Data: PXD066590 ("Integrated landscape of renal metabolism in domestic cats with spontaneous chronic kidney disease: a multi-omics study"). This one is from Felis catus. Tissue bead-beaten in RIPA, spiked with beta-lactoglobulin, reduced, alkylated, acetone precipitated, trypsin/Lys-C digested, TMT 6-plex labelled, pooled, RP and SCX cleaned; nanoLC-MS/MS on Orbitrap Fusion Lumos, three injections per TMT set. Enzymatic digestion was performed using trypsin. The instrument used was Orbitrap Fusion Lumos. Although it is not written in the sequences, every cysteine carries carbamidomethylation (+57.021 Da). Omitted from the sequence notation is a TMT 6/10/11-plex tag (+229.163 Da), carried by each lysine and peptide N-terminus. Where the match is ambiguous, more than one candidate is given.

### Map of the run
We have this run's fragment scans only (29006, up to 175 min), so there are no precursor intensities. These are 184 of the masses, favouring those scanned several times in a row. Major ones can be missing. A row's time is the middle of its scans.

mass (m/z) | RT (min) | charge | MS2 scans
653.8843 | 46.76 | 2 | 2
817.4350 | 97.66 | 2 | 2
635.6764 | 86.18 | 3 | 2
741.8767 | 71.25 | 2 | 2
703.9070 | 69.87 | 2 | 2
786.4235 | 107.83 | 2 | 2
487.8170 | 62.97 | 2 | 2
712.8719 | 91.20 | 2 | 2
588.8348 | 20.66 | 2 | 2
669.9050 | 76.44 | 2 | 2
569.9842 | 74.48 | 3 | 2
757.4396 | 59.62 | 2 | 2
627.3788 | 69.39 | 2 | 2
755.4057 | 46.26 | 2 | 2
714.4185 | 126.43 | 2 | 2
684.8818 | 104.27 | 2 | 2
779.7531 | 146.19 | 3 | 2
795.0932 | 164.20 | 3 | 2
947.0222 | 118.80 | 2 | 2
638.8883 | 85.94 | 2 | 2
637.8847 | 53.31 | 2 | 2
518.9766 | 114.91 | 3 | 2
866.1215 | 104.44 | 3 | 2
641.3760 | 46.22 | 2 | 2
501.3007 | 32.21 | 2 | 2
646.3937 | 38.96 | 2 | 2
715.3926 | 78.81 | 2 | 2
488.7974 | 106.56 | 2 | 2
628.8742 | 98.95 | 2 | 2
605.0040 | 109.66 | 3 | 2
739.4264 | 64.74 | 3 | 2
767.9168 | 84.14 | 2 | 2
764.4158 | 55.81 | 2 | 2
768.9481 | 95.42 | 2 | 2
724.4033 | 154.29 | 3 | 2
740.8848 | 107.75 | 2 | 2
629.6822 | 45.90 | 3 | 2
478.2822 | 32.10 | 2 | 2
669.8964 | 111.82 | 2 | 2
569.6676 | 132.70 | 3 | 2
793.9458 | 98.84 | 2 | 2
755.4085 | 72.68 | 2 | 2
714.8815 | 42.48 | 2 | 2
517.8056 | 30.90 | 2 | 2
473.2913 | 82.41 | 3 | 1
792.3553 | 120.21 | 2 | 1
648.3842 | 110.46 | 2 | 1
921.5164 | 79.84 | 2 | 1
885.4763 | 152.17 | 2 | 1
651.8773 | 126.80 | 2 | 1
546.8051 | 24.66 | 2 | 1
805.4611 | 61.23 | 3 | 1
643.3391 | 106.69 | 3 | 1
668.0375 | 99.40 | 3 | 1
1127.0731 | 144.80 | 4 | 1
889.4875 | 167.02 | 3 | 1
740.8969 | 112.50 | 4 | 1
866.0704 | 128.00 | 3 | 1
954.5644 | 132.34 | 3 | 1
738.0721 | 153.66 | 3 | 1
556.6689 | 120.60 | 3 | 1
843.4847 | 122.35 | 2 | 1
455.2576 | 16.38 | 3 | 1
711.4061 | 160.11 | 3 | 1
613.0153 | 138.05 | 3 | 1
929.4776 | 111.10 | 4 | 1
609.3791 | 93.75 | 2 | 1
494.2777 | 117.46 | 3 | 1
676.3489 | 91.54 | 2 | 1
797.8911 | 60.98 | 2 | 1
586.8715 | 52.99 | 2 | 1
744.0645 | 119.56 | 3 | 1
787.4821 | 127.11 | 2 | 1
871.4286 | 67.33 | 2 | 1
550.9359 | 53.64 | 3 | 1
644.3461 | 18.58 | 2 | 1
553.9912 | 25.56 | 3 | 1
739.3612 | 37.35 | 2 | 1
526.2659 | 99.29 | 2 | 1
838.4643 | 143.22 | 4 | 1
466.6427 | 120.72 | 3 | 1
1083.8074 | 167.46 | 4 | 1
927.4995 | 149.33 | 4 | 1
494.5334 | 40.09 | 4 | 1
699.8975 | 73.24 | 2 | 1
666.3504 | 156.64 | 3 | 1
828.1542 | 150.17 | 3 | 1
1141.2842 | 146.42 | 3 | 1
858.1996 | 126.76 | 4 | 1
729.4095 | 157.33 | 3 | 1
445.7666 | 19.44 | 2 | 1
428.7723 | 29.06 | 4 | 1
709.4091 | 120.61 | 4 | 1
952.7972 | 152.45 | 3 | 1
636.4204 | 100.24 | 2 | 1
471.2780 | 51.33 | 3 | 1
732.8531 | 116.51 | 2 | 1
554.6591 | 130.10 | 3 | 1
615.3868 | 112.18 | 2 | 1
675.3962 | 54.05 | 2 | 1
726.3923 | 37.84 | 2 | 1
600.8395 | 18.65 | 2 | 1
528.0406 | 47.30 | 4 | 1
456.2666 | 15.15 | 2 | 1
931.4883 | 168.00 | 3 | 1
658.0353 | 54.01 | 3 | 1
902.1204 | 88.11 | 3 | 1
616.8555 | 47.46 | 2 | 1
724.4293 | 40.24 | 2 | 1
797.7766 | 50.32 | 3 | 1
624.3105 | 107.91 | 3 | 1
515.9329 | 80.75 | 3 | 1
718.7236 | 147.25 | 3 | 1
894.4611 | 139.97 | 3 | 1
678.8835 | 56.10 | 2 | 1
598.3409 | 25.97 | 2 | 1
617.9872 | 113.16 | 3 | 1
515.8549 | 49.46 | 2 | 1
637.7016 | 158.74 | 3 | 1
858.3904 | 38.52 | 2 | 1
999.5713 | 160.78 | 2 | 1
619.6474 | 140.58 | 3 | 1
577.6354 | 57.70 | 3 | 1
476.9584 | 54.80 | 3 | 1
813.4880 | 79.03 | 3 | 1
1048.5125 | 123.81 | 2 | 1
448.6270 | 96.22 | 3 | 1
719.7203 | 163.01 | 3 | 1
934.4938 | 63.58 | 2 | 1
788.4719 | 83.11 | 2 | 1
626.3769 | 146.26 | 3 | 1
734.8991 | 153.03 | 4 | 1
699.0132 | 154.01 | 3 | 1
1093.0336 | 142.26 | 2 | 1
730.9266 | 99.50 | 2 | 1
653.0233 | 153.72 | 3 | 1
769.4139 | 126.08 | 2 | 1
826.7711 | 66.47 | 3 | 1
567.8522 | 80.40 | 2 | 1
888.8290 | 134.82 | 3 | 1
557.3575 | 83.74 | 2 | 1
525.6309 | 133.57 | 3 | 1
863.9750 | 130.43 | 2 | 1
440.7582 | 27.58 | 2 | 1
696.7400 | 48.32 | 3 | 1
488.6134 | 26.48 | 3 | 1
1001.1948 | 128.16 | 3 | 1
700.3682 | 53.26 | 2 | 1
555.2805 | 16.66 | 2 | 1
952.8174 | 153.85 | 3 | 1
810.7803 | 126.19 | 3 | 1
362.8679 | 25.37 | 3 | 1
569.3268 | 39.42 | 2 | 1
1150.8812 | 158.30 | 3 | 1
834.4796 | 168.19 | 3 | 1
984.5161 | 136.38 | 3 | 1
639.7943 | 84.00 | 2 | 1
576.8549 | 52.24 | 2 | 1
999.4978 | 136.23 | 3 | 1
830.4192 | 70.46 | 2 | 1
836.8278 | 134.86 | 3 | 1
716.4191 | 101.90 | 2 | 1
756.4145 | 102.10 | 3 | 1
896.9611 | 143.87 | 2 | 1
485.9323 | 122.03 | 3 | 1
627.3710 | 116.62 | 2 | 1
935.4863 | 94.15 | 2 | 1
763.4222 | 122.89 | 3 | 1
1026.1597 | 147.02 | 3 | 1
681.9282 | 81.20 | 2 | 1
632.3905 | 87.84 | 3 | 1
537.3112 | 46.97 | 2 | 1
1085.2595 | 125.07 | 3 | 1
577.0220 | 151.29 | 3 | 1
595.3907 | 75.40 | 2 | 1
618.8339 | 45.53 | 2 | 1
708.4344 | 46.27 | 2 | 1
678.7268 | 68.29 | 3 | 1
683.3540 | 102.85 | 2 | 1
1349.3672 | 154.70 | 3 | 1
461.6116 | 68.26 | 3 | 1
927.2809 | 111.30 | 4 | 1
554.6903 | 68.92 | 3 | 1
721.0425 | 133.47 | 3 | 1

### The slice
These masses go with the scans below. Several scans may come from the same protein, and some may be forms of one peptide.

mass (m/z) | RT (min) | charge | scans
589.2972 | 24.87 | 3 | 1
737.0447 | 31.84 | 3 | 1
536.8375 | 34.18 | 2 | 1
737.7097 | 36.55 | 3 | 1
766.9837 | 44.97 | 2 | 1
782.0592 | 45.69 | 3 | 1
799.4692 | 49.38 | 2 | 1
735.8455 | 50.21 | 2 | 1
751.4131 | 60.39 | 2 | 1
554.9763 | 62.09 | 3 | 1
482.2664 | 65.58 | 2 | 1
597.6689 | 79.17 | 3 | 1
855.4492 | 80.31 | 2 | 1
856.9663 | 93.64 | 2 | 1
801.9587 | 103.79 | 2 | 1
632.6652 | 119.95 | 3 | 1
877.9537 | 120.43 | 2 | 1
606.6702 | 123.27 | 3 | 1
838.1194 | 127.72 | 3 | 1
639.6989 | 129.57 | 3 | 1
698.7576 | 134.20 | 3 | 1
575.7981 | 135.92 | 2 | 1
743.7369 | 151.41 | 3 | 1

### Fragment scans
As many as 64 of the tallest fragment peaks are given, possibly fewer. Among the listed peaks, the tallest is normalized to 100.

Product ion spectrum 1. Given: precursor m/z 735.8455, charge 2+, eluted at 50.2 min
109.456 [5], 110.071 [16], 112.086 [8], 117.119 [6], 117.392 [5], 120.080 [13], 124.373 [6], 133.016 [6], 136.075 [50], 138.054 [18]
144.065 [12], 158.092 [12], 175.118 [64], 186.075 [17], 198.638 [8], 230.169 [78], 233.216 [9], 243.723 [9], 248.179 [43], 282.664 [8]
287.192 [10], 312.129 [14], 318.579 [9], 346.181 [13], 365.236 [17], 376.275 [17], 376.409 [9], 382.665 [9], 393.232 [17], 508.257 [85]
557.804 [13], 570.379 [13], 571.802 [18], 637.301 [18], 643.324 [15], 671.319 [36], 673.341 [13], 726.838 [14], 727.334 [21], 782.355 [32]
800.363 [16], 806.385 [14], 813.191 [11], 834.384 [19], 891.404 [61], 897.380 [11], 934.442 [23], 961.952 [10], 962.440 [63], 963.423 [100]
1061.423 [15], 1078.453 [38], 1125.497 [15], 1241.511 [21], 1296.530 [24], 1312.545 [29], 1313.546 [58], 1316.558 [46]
Fragment annotation:
  175.118 y1 +R
  346.181 y3 +GN
  637.301 y6 +GAY
  800.363 y7 +Y
  963.423 y8 +Y
  1078.453 y9 +D
  393.232 b1 +Y
  508.257 b2 +D
  671.319 b3 +Y
  834.384 b4 +Y
  891.404 b5 +G
  962.440 b6 +A
  1125.497 b7 +Y
  158.092 y1-NH3
  1061.423 y9-NH3
  365.236 a1
  643.324 a3
  806.385 a4
  934.442 a6
  726.838 p-H2O(2+)
  727.334 p-NH3(2+)
  112.086 immonium R-NH3
  136.075 immonium Y
  230.169 cleaved tag
Putative IDs: {"YDYYGAYGNR": "very high"}
Protein: Sarcosine dehydrogenase (SARDH, A0ABI7VTS0)

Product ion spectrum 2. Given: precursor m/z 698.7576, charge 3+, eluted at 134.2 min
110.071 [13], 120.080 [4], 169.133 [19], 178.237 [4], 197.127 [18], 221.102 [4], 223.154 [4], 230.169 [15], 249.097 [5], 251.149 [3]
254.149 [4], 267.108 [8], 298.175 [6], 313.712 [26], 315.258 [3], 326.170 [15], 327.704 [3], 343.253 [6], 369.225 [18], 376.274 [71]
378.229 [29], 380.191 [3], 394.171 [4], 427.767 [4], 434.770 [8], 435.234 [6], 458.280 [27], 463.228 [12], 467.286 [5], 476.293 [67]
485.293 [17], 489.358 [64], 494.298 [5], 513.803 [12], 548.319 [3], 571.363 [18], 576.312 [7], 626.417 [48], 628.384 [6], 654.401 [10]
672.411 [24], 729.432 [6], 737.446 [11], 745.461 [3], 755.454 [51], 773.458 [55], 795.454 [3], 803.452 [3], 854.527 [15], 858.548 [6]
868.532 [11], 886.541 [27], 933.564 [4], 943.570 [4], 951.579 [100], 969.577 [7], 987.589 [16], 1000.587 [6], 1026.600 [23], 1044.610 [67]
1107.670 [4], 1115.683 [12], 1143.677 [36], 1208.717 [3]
Fragment annotation:
  376.274 y1 +K
  489.358 y2 +I
  626.417 y3 +H
  313.712 y3(2+)
  755.454 y4 +E
  378.229 y4(2+)
  854.527 y5 +V
  427.767 y5(2+)
  951.579 y6 +P
  476.293 y6(2+)
  1107.670 y8 +GV
  1208.717 y9 +T
  343.253 b1 +L
  458.280 b2 +D
  571.363 b3 +I
  672.411 b4 +T
  773.458 b5 +T
  886.541 b6 +L
  987.589 b7 +T
  1044.610 b8 +G
  1143.677 b9 +V
  803.452 b13(2+)
  737.446 y4-H2O
  369.225 y4-H2O(2+)
  933.564 y6-H2O
  467.286 y6-H2O(2+)
  654.401 b4-H2O
  868.532 b6-H2O
  969.577 b7-H2O
  1026.600 b8-H2O
  315.258 a1
  745.461 a5
  858.548 a6
  1115.683 a9
  169.133 int(VP-CO)
  197.127 int(VP)
  223.154 int(HI-CO)
  249.097 int(EH-H2O)
  251.149 int(HI)
  254.149 int(GVP)
  267.108 int(EH)
  326.170 int(PVE)
  380.191 int(EHI)
  463.228 int(PVEH)
  576.312 int(PVEHI)
  110.071 immonium H
  230.169 cleaved tag
Putative IDs: {"LDITTLTGVPVEHIK": "very high"}
Protein: NADH dehydrogenase [ubiquinone] iron-sulfur protein 4, mitochondrial (NDUFS4, A0ABI7XQT1)

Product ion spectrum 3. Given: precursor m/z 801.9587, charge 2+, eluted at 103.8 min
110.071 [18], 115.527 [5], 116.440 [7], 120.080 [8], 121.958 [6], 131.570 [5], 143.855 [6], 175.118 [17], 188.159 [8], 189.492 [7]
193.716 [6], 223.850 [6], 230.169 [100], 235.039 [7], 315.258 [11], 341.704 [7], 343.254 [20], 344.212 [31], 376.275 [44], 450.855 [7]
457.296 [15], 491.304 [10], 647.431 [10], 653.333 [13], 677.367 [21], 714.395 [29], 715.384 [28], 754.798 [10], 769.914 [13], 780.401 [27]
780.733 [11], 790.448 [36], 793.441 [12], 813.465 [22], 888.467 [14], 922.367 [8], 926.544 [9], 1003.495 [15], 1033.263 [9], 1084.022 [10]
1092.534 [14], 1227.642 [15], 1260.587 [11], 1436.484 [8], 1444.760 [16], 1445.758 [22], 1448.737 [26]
Fragment annotation:
  376.275 y1 +K
  491.304 y2 +D
  677.367 y4 +GE
  790.448 y5 +L
  344.212 b1 +N
  457.296 b2 +L
  714.395 b4 +QE
  813.465 b5 +V
  926.544 b6 +L
  1227.642 b9 +GED
  793.441 p-NH3(2+)
  230.169 cleaved tag
Putative IDs: {"NLQEVLGEDK": "very high"}
Protein: Tyrosine--tRNA ligase (YARS1, A0ABI8AN20)

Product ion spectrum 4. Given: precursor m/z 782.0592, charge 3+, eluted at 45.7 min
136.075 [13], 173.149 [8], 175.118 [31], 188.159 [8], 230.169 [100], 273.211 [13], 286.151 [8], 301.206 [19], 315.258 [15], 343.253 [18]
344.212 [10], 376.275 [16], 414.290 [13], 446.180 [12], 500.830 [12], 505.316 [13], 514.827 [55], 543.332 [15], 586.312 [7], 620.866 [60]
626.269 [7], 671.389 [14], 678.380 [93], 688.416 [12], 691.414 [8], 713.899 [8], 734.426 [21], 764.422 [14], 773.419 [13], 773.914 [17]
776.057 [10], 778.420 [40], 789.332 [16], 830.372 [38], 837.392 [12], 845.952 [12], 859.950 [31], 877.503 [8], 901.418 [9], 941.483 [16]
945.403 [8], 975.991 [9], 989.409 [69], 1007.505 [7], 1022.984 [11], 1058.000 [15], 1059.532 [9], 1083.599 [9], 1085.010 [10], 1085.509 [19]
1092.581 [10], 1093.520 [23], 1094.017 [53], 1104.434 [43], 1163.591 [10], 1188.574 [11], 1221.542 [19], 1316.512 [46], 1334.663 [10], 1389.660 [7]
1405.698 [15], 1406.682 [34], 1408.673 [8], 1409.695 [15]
Fragment annotation:
  175.118 y1 +R
  626.269 y4 +YCQ
  789.332 y5 +Y
  989.409 y7 +AE
  1104.434 y8 +D
  1316.512 y10 +PD
  837.392 y11(2+) +K
  901.418 y12(2+) +Q
  301.206 b1 +A
  414.290 b2 +L
  543.332 b3 +E
  671.389 b4 +Q
  514.827 b5(2+) +K
  620.866 b7(2+) +PD
  678.380 b8(2+) +D
  713.899 b9(2+) +A
  778.420 b10(2+) +E
  859.950 b11(2+) +Y
  941.483 b12(2+) +Y
  286.151 y2-NH3
  446.180 y3-NH3
  273.211 a1
  776.057 p-H2O(3+)
  136.075 immonium Y
  230.169 cleaved tag
Putative IDs: {"ALEQKPDDAEYYCQR": "very high"}
Protein: SGT1 homolog, MIS12 kinetochore complex assembly cochaperone (SUGT1, A0ABI7YR46)
Likely also present: NQGGTWSVEK, charge 2, m/z 782.43; its peaks: y1 376.275, y2 505.316, b4 586.312, y4 691.414, b8 1059.532, y8 1092.581, b9 1188.574

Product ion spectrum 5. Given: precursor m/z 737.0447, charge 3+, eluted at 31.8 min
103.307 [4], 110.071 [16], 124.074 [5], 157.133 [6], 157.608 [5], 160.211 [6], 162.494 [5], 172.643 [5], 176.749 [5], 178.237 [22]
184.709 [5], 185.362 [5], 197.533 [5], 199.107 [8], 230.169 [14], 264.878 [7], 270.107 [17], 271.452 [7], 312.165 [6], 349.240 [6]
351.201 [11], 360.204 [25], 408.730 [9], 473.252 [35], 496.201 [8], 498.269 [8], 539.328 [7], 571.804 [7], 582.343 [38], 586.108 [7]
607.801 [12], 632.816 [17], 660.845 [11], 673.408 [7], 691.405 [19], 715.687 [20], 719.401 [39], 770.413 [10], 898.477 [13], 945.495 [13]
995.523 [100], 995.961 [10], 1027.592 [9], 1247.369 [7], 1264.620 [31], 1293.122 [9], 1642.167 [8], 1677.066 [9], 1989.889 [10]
Fragment annotation:
  539.328 y5
  770.413 y8 +SGS
  898.477 y10 +GA
  995.523 y11 +P
  498.269 y11(2+)
  1264.620 y14 +PGD
  632.816 y14(2+)
  582.343 b4
  719.401 b5 +H
  360.204 b5(2+)
  408.730 b6(2+) +P
  945.495 b7 +E
  473.252 b7(2+)
  607.801 b10(2+) +PGD
  312.165 y3-NH3
  351.201 b5-H2O(2+)
  691.405 a5
  199.107 int(PT)
  270.107 int(PGD)
  496.201 int(PEPGD)
  110.071 immonium H
  230.169 cleaved tag
Putative IDs: {"GPPTHPEPGDPGASGSPLPGR": "high"}
Protein: Pro-interleukin-16 (IL16, A0ABI7ZVL7)

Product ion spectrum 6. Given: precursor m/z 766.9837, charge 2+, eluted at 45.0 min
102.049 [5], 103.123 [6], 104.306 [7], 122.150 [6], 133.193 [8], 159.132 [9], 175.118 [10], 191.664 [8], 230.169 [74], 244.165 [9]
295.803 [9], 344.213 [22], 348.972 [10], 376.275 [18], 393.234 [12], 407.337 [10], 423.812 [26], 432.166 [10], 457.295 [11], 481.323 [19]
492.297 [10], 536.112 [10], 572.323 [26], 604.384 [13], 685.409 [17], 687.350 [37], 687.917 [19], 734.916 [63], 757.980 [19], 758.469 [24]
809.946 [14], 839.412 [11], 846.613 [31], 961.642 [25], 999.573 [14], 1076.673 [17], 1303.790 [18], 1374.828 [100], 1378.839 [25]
Fragment annotation:
  376.275 y1 +K
  846.613 y3 +LK
  961.642 y4 +D
  481.323 y4(2+)
  1076.673 y5 +D
  457.295 b2 +IN
  572.323 b3 +D
  687.350 b4 +D
  757.980 p-H2O(2+)
  758.469 p-NH3(2+)
  230.169 cleaved tag
Putative IDs: {"INDDLKK": "high"}
Protein: NADH dehydrogenase [ubiquinone] iron-sulfur protein 4, mitochondrial (NDUFS4, A0ABI7XQT1)

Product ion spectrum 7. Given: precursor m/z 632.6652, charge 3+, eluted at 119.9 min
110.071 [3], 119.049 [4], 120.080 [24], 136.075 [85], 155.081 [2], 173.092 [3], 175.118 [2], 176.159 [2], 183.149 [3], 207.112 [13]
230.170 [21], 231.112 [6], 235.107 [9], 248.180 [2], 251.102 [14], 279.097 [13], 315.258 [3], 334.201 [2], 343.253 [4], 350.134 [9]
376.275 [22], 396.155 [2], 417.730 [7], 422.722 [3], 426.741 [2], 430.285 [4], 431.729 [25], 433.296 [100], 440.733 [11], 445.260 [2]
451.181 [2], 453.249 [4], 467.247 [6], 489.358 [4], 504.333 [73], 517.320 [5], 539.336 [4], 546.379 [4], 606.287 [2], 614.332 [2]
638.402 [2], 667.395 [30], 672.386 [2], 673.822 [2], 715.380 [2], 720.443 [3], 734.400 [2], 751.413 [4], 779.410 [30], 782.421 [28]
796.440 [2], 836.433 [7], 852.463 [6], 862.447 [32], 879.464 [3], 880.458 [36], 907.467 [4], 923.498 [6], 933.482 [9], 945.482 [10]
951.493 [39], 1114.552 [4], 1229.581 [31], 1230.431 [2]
Fragment annotation:
  376.275 y1 +K
  433.296 y2 +G
  504.333 y3 +A
  667.395 y4 +Y
  334.201 y4(2+)
  782.421 y5 +D
  945.482 y6 +Y
  343.253 b1 +L
  430.285 b2 +S
  517.320 b3 +S
  779.410 b5 +DF
  880.458 b6 +T
  951.493 b7 +A
  1114.552 b8 +Y
  1229.581 b9 +D
  614.332 b4-H2O
  862.447 b6-H2O
  933.482 b7-H2O
  315.258 a1
  751.413 a5
  852.463 a6
  923.498 a7
  155.081 int(TA-H2O)
  173.092 int(TA)
  207.112 int(AY-CO)
  235.107 int(AY)
  251.102 int(YD-CO)
  279.097 int(YD)
  350.134 int(SDF)
  451.181 int(SDFT)
  120.080 immonium F
  136.075 immonium Y
  230.170 cleaved tag
Putative IDs: {"LSSDFTAYDYAGK": "very high"}
Protein: BTB domain-containing protein (COX7A2L, A0ABI7Z372)

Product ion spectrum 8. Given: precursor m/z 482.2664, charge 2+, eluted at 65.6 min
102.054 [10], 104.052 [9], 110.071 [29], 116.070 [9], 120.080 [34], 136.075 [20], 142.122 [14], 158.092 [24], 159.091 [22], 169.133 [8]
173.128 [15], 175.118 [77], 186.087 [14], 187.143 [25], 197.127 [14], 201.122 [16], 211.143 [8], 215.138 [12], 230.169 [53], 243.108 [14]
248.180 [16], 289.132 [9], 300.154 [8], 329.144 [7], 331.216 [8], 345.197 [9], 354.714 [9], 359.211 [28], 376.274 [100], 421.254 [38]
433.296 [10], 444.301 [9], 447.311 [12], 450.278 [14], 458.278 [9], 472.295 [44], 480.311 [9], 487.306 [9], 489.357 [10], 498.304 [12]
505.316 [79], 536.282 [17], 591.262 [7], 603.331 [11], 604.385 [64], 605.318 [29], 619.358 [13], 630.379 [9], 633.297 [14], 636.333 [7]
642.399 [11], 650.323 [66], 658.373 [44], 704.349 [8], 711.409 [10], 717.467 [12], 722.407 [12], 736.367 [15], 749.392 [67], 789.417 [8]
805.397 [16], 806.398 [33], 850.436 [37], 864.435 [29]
Fragment annotation: nothing assigned
Putative IDs: unidentified

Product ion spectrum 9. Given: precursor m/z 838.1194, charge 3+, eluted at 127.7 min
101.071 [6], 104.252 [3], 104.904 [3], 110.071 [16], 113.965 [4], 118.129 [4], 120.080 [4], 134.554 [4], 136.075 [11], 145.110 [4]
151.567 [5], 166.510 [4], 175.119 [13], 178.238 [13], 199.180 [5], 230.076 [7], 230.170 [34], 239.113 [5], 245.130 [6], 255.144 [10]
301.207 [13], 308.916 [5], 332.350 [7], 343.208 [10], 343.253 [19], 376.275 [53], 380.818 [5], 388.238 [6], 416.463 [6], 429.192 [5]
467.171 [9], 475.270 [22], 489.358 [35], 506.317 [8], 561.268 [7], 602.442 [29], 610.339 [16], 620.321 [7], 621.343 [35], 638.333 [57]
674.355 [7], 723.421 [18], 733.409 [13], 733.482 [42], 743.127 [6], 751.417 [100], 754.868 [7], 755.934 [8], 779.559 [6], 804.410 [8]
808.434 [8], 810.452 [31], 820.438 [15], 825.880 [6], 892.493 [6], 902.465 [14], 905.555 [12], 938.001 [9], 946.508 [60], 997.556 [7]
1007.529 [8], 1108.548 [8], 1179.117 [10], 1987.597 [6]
Fragment annotation:
  175.119 y1 +R
  905.555 y8
  946.508 y16(2+)
  343.253 b1 +I
  506.317 b2 +Y
  621.343 b3 +D
  754.868 b10(2+)
  902.465 b13(2+) +VPV
  1007.529 b15(2+) +PL
  255.144 y2-NH3
  938.001 y16-NH3(2+)
  136.075 immonium Y
  230.170 cleaved tag
Putative IDs: {"IYDPNNNRYEVPVPLNIPR": "high"}
Protein: P-type domain-containing protein (MGAM, A0ABI7Z024)

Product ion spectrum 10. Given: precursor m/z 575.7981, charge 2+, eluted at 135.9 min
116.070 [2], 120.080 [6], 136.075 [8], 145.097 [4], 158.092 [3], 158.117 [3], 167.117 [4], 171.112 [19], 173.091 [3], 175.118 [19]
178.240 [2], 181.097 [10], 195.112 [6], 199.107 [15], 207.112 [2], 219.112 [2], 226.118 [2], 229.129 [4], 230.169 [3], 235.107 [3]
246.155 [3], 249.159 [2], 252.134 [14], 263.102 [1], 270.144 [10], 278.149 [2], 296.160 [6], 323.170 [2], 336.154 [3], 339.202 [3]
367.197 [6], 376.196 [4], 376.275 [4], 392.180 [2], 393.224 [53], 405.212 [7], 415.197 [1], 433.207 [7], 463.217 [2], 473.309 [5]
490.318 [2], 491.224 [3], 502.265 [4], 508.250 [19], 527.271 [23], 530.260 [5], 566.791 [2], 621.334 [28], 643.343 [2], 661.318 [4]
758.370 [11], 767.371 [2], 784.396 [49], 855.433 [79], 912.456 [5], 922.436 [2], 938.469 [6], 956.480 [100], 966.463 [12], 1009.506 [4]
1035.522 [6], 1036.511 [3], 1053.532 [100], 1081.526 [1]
Fragment annotation:
  175.118 y1 +R
  246.155 y2 +A
  530.260 y4 +M[Oxidation]H
  758.370 y6 +VE
  621.334 b3 +YVE
  158.092 y1-NH3
  229.129 y2-NH3
  566.791 p-H2O(2+)
  136.075 immonium Y
  230.169 cleaved tag
Putative IDs: {"YVEM[Oxidation]HAR": "high"}
Protein: Repulsive guidance molecule BMP co-receptor b (RGMB, A0ABI7WLM6)

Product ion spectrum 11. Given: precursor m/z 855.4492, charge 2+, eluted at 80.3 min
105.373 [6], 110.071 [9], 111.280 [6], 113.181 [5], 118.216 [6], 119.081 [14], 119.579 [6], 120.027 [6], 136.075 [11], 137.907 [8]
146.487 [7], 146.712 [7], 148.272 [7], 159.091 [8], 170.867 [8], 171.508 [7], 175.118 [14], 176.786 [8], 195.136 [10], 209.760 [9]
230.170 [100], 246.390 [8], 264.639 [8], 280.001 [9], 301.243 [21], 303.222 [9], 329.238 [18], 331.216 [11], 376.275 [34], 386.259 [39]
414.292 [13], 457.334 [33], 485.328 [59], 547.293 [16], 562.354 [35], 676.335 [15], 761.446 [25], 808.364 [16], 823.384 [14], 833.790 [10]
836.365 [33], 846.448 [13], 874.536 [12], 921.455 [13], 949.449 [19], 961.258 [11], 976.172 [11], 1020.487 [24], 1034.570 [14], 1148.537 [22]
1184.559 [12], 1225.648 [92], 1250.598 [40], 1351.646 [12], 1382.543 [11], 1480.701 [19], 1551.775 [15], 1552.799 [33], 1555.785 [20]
Fragment annotation:
  376.275 y1 +K
  562.354 y2 +W
  761.446 y4 +AQ
  874.536 y5 +I
  1034.570 y6 +C
  331.216 b1 +T
  547.293 b3 +SE
  676.335 b4 +E
  836.365 b5 +C
  949.449 b6 +I
  1020.487 b7 +A
  1148.537 b8 +Q
  303.222 a1
  921.455 a6
  846.448 p-H2O(2+)
  159.091 immonium W
  230.170 cleaved tag
Putative IDs: {"TSEECIAQWK": "very high"}
Protein: Tyrosine--tRNA ligase (YARS1, A0ABI8AN20)

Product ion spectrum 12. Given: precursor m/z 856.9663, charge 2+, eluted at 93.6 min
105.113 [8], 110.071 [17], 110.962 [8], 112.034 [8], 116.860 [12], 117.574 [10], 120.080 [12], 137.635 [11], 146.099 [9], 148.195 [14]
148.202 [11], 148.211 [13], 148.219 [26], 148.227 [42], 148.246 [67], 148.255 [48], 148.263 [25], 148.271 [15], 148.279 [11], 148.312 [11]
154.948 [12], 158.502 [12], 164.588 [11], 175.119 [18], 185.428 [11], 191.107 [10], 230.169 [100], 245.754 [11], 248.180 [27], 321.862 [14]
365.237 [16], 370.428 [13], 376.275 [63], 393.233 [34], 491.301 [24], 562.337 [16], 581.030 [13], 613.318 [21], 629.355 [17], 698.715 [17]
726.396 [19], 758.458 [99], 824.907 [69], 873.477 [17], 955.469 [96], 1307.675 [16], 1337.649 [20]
Fragment annotation:
  376.275 y1 +K
  491.301 y2 +D
  562.337 y3 +A
  758.458 y5 +PV
  873.477 y6 +D
  393.233 b1 +Y
  613.318 b3 +YG
  726.396 b4 +I
  955.469 b6 +ND
  1337.649 b10
  365.237 a1
  230.169 cleaved tag
Putative IDs: {"YYGINDPVADK": "very high"}
Protein: Pre-mRNA-splicing factor RBM22 (RBM22, A0ABI7YF49)

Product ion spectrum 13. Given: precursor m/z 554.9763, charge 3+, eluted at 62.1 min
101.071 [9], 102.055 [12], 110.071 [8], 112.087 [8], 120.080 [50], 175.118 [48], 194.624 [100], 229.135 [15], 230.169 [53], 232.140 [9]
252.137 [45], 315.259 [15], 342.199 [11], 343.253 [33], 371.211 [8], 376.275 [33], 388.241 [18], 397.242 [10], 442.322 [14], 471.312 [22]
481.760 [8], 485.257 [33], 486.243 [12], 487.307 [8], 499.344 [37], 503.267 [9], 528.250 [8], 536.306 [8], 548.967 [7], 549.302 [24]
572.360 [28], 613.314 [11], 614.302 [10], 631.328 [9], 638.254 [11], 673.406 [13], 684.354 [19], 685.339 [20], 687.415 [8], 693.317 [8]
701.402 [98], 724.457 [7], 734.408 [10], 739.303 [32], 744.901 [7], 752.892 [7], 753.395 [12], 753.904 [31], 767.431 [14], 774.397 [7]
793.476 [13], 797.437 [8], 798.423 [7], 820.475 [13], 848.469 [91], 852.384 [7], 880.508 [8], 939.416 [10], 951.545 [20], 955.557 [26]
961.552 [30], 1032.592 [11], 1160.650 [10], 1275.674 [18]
Fragment annotation:
  175.118 y1 +R
  388.241 y3 +GR
  194.624 y3(2+)
  503.267 y4 +D
  252.137 y4(2+)
  631.328 y5 +Q
  481.760 y8(2+) +FLA
  343.253 b1 +L
  471.312 b2 +Q
  572.360 b3 +T
  701.402 b4 +E
  848.469 b5 +F
  961.552 b6 +L
  1032.592 b7 +A
  1160.650 b8 +Q
  1275.674 b9 +D
  744.901 b11(2+) +GR
  371.211 y3-NH3
  485.257 y4-H2O
  486.243 y4-NH3
  613.314 y5-H2O
  614.302 y5-NH3
  684.354 y6-H2O
  685.339 y6-NH3
  797.437 y7-H2O
  798.423 y7-NH3
  315.259 a1
  673.406 a4
  820.475 a5
  548.967 p-H2O(3+)
  549.302 p-NH3(3+)
  101.071 immonium Q
  102.055 immonium E
  112.087 immonium R-NH3
  120.080 immonium F
  230.169 cleaved tag
Putative IDs: {"LQTEFLAQDGRR": "very high"}
Protein: D-aspartate oxidase (DDO, A0ABI7VYI5)

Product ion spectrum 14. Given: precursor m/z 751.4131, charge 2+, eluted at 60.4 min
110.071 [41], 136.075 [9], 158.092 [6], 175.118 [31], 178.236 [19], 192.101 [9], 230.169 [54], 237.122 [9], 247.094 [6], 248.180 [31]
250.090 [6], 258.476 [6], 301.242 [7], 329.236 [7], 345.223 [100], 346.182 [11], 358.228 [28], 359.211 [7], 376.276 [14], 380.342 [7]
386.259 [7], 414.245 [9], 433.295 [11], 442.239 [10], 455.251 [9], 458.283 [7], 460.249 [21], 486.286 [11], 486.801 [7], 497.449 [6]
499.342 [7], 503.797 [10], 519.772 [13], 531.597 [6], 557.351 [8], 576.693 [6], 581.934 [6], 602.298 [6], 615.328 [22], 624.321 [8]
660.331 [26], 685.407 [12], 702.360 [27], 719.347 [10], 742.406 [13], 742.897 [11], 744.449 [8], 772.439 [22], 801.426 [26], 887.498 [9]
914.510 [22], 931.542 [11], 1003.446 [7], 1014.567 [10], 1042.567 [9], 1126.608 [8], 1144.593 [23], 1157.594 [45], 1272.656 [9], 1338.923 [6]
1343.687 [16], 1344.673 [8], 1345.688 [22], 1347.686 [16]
Fragment annotation:
  175.118 y1 +R
  345.223 y3 +GL
  460.249 y4 +N[Deamidated]
  887.498 y8
  1144.593 y11 +GAE
  358.228 b1 +Q
  486.286 b3 +GA
  615.328 b4 +E
  702.360 b5 +S
  801.426 b6 +V
  914.510 b7 +L
  1042.567 b8 +Q
  1157.594 b9 +N[Deamidated]
  158.092 y1-NH3
  442.239 y4-H2O
  742.406 p-H2O(2+)
  742.897 p-NH3(2+)
  230.169 cleaved tag
Putative IDs: {"QGAESVLQN[Deamidated]GLR": "very high"}
Protein: Solute carrier family 5 member 12 (SLC5A12, A0ABI7XJU8)

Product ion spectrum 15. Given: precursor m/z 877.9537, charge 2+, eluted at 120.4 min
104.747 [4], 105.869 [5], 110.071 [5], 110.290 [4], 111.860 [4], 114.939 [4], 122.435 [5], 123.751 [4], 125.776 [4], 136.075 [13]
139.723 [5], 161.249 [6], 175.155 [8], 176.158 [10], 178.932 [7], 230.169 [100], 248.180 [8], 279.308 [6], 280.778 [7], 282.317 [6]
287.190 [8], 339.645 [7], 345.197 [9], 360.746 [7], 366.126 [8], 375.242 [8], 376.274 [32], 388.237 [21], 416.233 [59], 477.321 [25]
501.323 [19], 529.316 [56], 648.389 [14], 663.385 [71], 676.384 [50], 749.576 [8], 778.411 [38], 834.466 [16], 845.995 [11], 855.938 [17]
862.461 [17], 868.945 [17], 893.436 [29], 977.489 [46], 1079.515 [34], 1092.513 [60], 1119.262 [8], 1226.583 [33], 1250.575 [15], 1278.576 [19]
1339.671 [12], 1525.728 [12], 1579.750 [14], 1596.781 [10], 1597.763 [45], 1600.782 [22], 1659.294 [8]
Fragment annotation:
  376.274 y1 +K
  477.321 y2 +T
  663.385 y4 +GE
  778.411 y5 +D
  893.436 y6 +D
  1079.515 y7 +W
  1226.583 y8 +F
  1339.671 y9 +L
  287.190 b1 +G
  416.233 b2 +E
  529.316 b3 +L
  676.384 b4 +F
  862.461 b5 +W
  977.489 b6 +D
  1092.513 b7 +D
  1278.576 b9 +GE
  388.237 a2
  501.323 a3
  648.389 a4
  834.466 a5
  1250.575 a9
  868.945 p-H2O(2+)
  230.169 cleaved tag
Putative IDs: {"GELFWDDGETK": "very high"}
Protein: P-type domain-containing protein (MGAM, A0ABI7Z024)

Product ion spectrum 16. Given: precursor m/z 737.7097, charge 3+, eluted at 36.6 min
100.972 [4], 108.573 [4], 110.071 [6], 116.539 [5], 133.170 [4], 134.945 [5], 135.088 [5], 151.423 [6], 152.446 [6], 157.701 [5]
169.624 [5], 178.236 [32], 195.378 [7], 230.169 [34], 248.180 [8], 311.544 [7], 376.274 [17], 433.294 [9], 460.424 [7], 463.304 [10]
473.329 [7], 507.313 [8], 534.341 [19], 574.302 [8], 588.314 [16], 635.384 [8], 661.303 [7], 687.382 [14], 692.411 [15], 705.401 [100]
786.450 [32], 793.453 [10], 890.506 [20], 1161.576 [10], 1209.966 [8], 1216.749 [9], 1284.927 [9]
Fragment annotation:
  376.274 y1 +K
  433.294 y2 +G
  534.341 y3 +T
  635.384 y4 +T
  692.411 y5 +G
  793.453 y6 +T
  890.506 y7 +P
  588.314 b3 +TQE
  687.382 b4 +V
  786.450 b5 +V
  1161.576 b8 +CTN
  230.169 cleaved tag
Putative IDs: {"TQEVVCTNCPTGTTGK": "very high"}
Protein: Laminin subunit gamma 1 (LAMC1, A0ABI7WDT1)

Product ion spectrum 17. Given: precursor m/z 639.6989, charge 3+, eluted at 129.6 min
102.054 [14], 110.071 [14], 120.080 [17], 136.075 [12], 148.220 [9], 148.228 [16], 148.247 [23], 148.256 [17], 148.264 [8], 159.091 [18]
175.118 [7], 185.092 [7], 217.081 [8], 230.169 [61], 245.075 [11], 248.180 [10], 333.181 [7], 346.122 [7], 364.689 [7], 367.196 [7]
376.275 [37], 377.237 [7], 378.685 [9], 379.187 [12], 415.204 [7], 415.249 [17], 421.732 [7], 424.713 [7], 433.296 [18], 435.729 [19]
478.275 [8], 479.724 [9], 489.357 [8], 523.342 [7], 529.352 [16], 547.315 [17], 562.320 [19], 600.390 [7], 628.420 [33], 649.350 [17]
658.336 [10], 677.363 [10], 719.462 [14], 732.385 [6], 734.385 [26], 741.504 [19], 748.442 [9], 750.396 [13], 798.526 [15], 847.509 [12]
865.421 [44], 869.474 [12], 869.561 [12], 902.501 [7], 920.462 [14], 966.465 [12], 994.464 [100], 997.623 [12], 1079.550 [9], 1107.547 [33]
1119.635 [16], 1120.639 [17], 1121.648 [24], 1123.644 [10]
Fragment annotation:
  376.275 y1 +K
  433.296 y2 +G
  677.363 y4 +DE
  734.385 y5 +G
  920.462 y6 +W
  529.352 b3 +VTV
  628.420 b4 +V
  741.504 b5 +L
  798.526 b6 +G
  869.561 b7 +A
  997.623 b8 +Q
  102.054 immonium E
  159.091 immonium W
  230.169 cleaved tag
Putative IDs: {"VTVVLGAQWGDEGK": "very high"}
Protein: Adenylosuccinate synthetase isozyme 2 (ADSS2, A0ABI7WL55)

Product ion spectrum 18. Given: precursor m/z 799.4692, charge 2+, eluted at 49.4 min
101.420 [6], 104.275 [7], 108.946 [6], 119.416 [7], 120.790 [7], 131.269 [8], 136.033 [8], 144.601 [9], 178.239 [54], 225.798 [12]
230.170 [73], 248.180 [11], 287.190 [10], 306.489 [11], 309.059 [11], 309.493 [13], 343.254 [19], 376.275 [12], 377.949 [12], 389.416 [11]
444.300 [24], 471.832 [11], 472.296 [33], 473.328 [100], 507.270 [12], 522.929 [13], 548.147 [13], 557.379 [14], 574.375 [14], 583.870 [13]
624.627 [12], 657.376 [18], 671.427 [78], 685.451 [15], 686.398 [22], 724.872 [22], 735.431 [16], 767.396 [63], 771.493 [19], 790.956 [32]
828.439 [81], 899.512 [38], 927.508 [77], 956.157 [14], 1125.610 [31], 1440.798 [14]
Fragment annotation:
  376.275 y1 +K
  473.328 y2 +P
  574.375 y3 +T
  671.427 y4 +P
  343.254 b1 +L
  472.296 b2 +E
  657.376 b4 +GQ
  828.439 b6 +GN
  927.508 b7 +V
  1125.610 b9 +PT
  444.300 a2
  899.512 a7
  790.956 p-NH3(2+)
  230.170 cleaved tag
Putative IDs: {"LEGQGNVPTPK": "very high"}
Protein: SGT1 homolog, MIS12 kinetochore complex assembly cochaperone (SUGT1, A0ABI7YR46)

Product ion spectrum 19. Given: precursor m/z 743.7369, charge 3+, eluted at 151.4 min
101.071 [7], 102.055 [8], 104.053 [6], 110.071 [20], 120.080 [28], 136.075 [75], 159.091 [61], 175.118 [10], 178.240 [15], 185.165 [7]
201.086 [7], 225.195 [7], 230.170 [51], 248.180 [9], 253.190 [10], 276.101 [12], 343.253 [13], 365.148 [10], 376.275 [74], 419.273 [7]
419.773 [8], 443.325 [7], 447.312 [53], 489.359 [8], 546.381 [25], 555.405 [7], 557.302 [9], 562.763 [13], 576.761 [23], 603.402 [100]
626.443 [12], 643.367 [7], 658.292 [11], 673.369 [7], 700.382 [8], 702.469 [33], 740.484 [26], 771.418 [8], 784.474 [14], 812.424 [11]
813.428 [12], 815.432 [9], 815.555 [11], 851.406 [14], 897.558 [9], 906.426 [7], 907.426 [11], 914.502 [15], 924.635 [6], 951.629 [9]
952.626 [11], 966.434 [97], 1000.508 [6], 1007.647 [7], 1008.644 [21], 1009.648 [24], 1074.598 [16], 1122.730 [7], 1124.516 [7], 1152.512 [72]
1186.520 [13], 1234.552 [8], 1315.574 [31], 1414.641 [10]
Fragment annotation:
  376.275 y1 +K
  447.312 y2 +A
  546.381 y3 +V
  603.402 y4 +G
  702.469 y5 +V
  815.555 y6 +L
  851.406 b6
  966.434 b7 +D
  1152.512 b8 +W
  1315.574 b9 +Y
  1414.641 b10 +V
  1124.516 a8
  120.080 immonium F
  136.075 immonium Y
  159.091 immonium W
  230.170 cleaved tag
Putative IDs: {"FSNTGDDWYVLVGVAK": "very high"}
Protein: Splicing factor 3B subunit 3 (SF3B3, M3WBJ5)

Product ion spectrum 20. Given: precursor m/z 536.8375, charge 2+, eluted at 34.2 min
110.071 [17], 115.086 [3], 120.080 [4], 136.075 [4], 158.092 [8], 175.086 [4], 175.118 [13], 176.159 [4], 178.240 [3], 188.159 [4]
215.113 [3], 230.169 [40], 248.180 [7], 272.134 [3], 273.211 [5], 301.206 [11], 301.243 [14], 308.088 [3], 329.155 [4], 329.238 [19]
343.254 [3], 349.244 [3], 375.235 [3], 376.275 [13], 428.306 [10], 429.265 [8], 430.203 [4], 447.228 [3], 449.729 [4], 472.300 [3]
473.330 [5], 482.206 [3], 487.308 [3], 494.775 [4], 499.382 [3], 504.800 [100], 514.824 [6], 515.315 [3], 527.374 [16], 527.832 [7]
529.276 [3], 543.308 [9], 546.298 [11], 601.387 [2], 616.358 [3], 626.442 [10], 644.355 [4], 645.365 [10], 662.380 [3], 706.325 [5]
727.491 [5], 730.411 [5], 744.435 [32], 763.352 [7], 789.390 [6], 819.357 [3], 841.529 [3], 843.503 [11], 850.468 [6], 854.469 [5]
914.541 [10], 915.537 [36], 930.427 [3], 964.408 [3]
Fragment annotation:
  175.118 y1 +R
  447.228 y5
  546.298 y6 +V
  645.365 y7 +V
  744.435 y8 +V
  329.238 b1 +V
  428.306 b2 +V
  527.374 b3 +V
  626.442 b4 +V
  727.491 b5 +T
  841.529 b7 +GG
  158.092 y1-NH3
  215.113 y2-NH3
  272.134 y3-NH3
  329.155 y4-NH3
  430.203 y5-NH3
  529.276 y6-NH3
  301.243 a1
  499.382 a3
  527.832 p-H2O(2+)
  230.169 cleaved tag
Putative IDs: {"VVVVTGGGR": "very high"}
Protein: Hydroxysteroid 17-beta dehydrogenase 14 (HSD17B14, A0ABI8AA75)

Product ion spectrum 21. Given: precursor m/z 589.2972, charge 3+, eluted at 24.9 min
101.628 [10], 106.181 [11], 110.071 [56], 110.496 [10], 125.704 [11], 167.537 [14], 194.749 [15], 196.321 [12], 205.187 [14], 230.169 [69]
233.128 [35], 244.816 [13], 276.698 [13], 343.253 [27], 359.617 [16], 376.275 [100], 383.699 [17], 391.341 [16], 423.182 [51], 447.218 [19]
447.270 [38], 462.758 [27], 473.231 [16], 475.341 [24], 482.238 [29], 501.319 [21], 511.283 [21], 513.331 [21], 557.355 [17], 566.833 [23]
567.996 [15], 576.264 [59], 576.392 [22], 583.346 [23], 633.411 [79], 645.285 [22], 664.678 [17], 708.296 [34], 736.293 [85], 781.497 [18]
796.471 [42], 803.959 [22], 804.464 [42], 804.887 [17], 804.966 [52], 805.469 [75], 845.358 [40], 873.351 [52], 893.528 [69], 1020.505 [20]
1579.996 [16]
Fragment annotation:
  376.275 y1 +K
  475.341 y2 +V
  576.392 y3 +T
  633.411 y4 +G
  796.471 y5 +Y
  893.528 y6 +P
  447.270 y6(2+)
  576.264 b3 +ACD
  736.293 b4 +C
  873.351 b5 +H
  708.296 a4
  845.358 a5
  110.071 immonium H
  230.169 cleaved tag
Putative IDs: {"ACDCHPYGTVK": "very high"}
Protein: Laminin subunit gamma 1 (LAMC1, A0ABI7WDT1)

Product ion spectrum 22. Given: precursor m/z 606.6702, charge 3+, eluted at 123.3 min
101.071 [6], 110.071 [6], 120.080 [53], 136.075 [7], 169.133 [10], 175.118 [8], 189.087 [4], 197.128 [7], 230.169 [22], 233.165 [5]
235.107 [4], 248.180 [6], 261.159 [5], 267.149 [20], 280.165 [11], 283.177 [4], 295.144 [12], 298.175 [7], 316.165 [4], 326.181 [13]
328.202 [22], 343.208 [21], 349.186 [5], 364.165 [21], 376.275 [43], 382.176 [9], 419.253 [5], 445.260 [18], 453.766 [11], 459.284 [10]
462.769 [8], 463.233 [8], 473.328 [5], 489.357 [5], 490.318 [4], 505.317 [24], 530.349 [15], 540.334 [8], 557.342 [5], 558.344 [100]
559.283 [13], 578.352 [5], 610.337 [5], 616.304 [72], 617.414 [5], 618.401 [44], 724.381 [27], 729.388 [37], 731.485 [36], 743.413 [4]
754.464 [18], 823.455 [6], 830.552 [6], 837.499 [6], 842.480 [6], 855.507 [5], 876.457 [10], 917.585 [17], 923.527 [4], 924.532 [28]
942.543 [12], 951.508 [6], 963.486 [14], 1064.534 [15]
Fragment annotation:
  175.118 y1 +R
  343.208 y3 +PA
  559.283 y5 +SE
  616.304 y6 +G
  729.388 y7 +L
  876.457 y8 +F
  963.486 y9 +S
  1064.534 y10 +T
  445.260 b3 +AGS
  558.344 b4 +I
  754.464 b6 +PV
  855.507 b7 +T
  942.543 b8 +S
  326.181 y3-NH3
  540.334 b4-H2O
  837.499 b7-H2O
  924.532 b8-H2O
  530.349 a4
  169.133 int(PV-CO)
  189.087 int(TS)
  197.128 int(PV)
  233.165 int(FL-CO)
  235.107 int(SF)
  261.159 int(FL)
  280.165 int(SIP-H2O)
  298.175 int(SIP)
  120.080 immonium F
  230.169 cleaved tag
Putative IDs: {"AGSIPVTSFLGSEPAR": "very high"}
Protein: Phytanoyl-CoA dioxygenase domain-containing protein 1 (PHYHD1, A0ABI8AJ49)

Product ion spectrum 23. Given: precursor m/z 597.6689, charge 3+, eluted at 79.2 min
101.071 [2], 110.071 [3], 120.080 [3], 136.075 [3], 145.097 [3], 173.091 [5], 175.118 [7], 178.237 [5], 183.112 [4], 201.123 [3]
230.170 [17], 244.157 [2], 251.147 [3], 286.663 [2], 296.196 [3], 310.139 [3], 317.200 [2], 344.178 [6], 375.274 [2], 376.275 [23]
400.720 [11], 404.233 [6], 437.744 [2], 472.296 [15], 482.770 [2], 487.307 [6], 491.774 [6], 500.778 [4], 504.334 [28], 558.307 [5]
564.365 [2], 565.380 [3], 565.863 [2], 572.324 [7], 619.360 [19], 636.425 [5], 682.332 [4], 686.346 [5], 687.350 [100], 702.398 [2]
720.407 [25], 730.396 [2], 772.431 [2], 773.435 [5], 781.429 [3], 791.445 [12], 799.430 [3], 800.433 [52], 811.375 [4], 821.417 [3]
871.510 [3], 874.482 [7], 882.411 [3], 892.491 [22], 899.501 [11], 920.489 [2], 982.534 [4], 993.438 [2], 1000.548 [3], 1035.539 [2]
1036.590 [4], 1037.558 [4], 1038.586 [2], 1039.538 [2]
Fragment annotation:
  376.275 y1 +K
  504.334 y2 +Q
  619.360 y3 +D
  720.407 y4 +T
  791.445 y5 +A
  892.491 y6 +T
  317.200 b1 +S
  404.233 b2 +S
  572.324 b4 +PA
  687.350 b5 +D
  800.433 b6 +L
  899.501 b7 +V
  1000.548 b8 +T
  487.307 y2-NH3
  244.157 y2-NH3(2+)
  702.398 y4-H2O
  773.435 y5-H2O
  874.482 y6-H2O
  437.744 y6-H2O(2+)
  982.534 b8-H2O
  871.510 a7
  145.097 int(TA-CO)
  173.091 int(TA)
  183.112 int(VT-H2O)
  201.123 int(VT)
  101.071 immonium Q
  230.170 cleaved tag
Putative IDs: {"SSPADLVTATDQK": "very high"}
Protein: Inositol-1-monophosphatase (IMPA1, A0ABI7W7E2)

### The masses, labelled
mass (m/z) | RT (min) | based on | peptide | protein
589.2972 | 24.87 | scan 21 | ACDCHPYGTVK | LAMC1
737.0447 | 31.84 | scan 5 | GPPTHPEPGDPGASGSPLPGR | IL16
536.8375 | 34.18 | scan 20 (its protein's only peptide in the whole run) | VVVVTGGGR | HSD17B14 (rests on one peptide)
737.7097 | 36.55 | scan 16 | TQEVVCTNCPTGTTGK | LAMC1
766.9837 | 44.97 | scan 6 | INDDLKK | NDUFS4
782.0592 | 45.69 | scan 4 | ALEQKPDDAEYYCQR | SUGT1
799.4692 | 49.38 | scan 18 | LEGQGNVPTPK | SUGT1
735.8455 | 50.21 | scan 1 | YDYYGAYGNR | SARDH
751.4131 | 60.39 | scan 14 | QGAESVLQN[Deamidated]GLR | SLC5A12
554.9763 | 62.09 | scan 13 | LQTEFLAQDGRR | DDO
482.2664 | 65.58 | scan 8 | no label | -
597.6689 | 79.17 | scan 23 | SSPADLVTATDQK | IMPA1
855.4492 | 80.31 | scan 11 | TSEECIAQWK | YARS1
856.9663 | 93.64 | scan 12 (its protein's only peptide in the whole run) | YYGINDPVADK | RBM22 (rests on one peptide)
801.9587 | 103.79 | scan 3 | NLQEVLGEDK | YARS1
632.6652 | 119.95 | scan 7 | LSSDFTAYDYAGK | COX7A2L
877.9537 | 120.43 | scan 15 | GELFWDDGETK | MGAM
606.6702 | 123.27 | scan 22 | AGSIPVTSFLGSEPAR | PHYHD1
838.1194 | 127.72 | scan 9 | IYDPNNNRYEVPVPLNIPR | MGAM
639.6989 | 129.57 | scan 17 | VTVVLGAQWGDEGK | ADSS2
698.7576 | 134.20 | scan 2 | LDITTLTGVPVEHIK | NDUFS4
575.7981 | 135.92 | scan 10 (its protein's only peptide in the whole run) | YVEM[Oxidation]HAR | RGMB (rests on one peptide)
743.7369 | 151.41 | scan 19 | FSNTGDDWYVLVGVAK | SF3B3

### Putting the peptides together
- Scans 2 and 6: 2 peptides of NADH dehydrogenase [ubiquinone] iron-sulfur protein 4, mitochondrial (NDUFS4, A0ABI7XQT1). These scans cover residues 59-73 and 187-193 of its 220 residues.
- Scans 3 and 11: 2 peptides of Tyrosine--tRNA ligase (YARS1, A0ABI8AN20). These scans cover residues 53-62 and 533-542 of its 564 residues.
- Scans 4 and 18: 2 peptides of SGT1 homolog, MIS12 kinetochore complex assembly cochaperone (SUGT1, A0ABI7YR46). These scans cover residues 37-51 and 229-239 of its 475 residues.
- Scans 9 and 15: 2 peptides of P-type domain-containing protein (MGAM, A0ABI7Z024). These scans cover residues 817-827 and 1019-1037 of its 1824 residues.
- Scans 16 and 21: 2 peptides of Laminin subunit gamma 1 (LAMC1, A0ABI7WDT1). These scans cover residues 753-768 and 849-859 of its 1575 residues.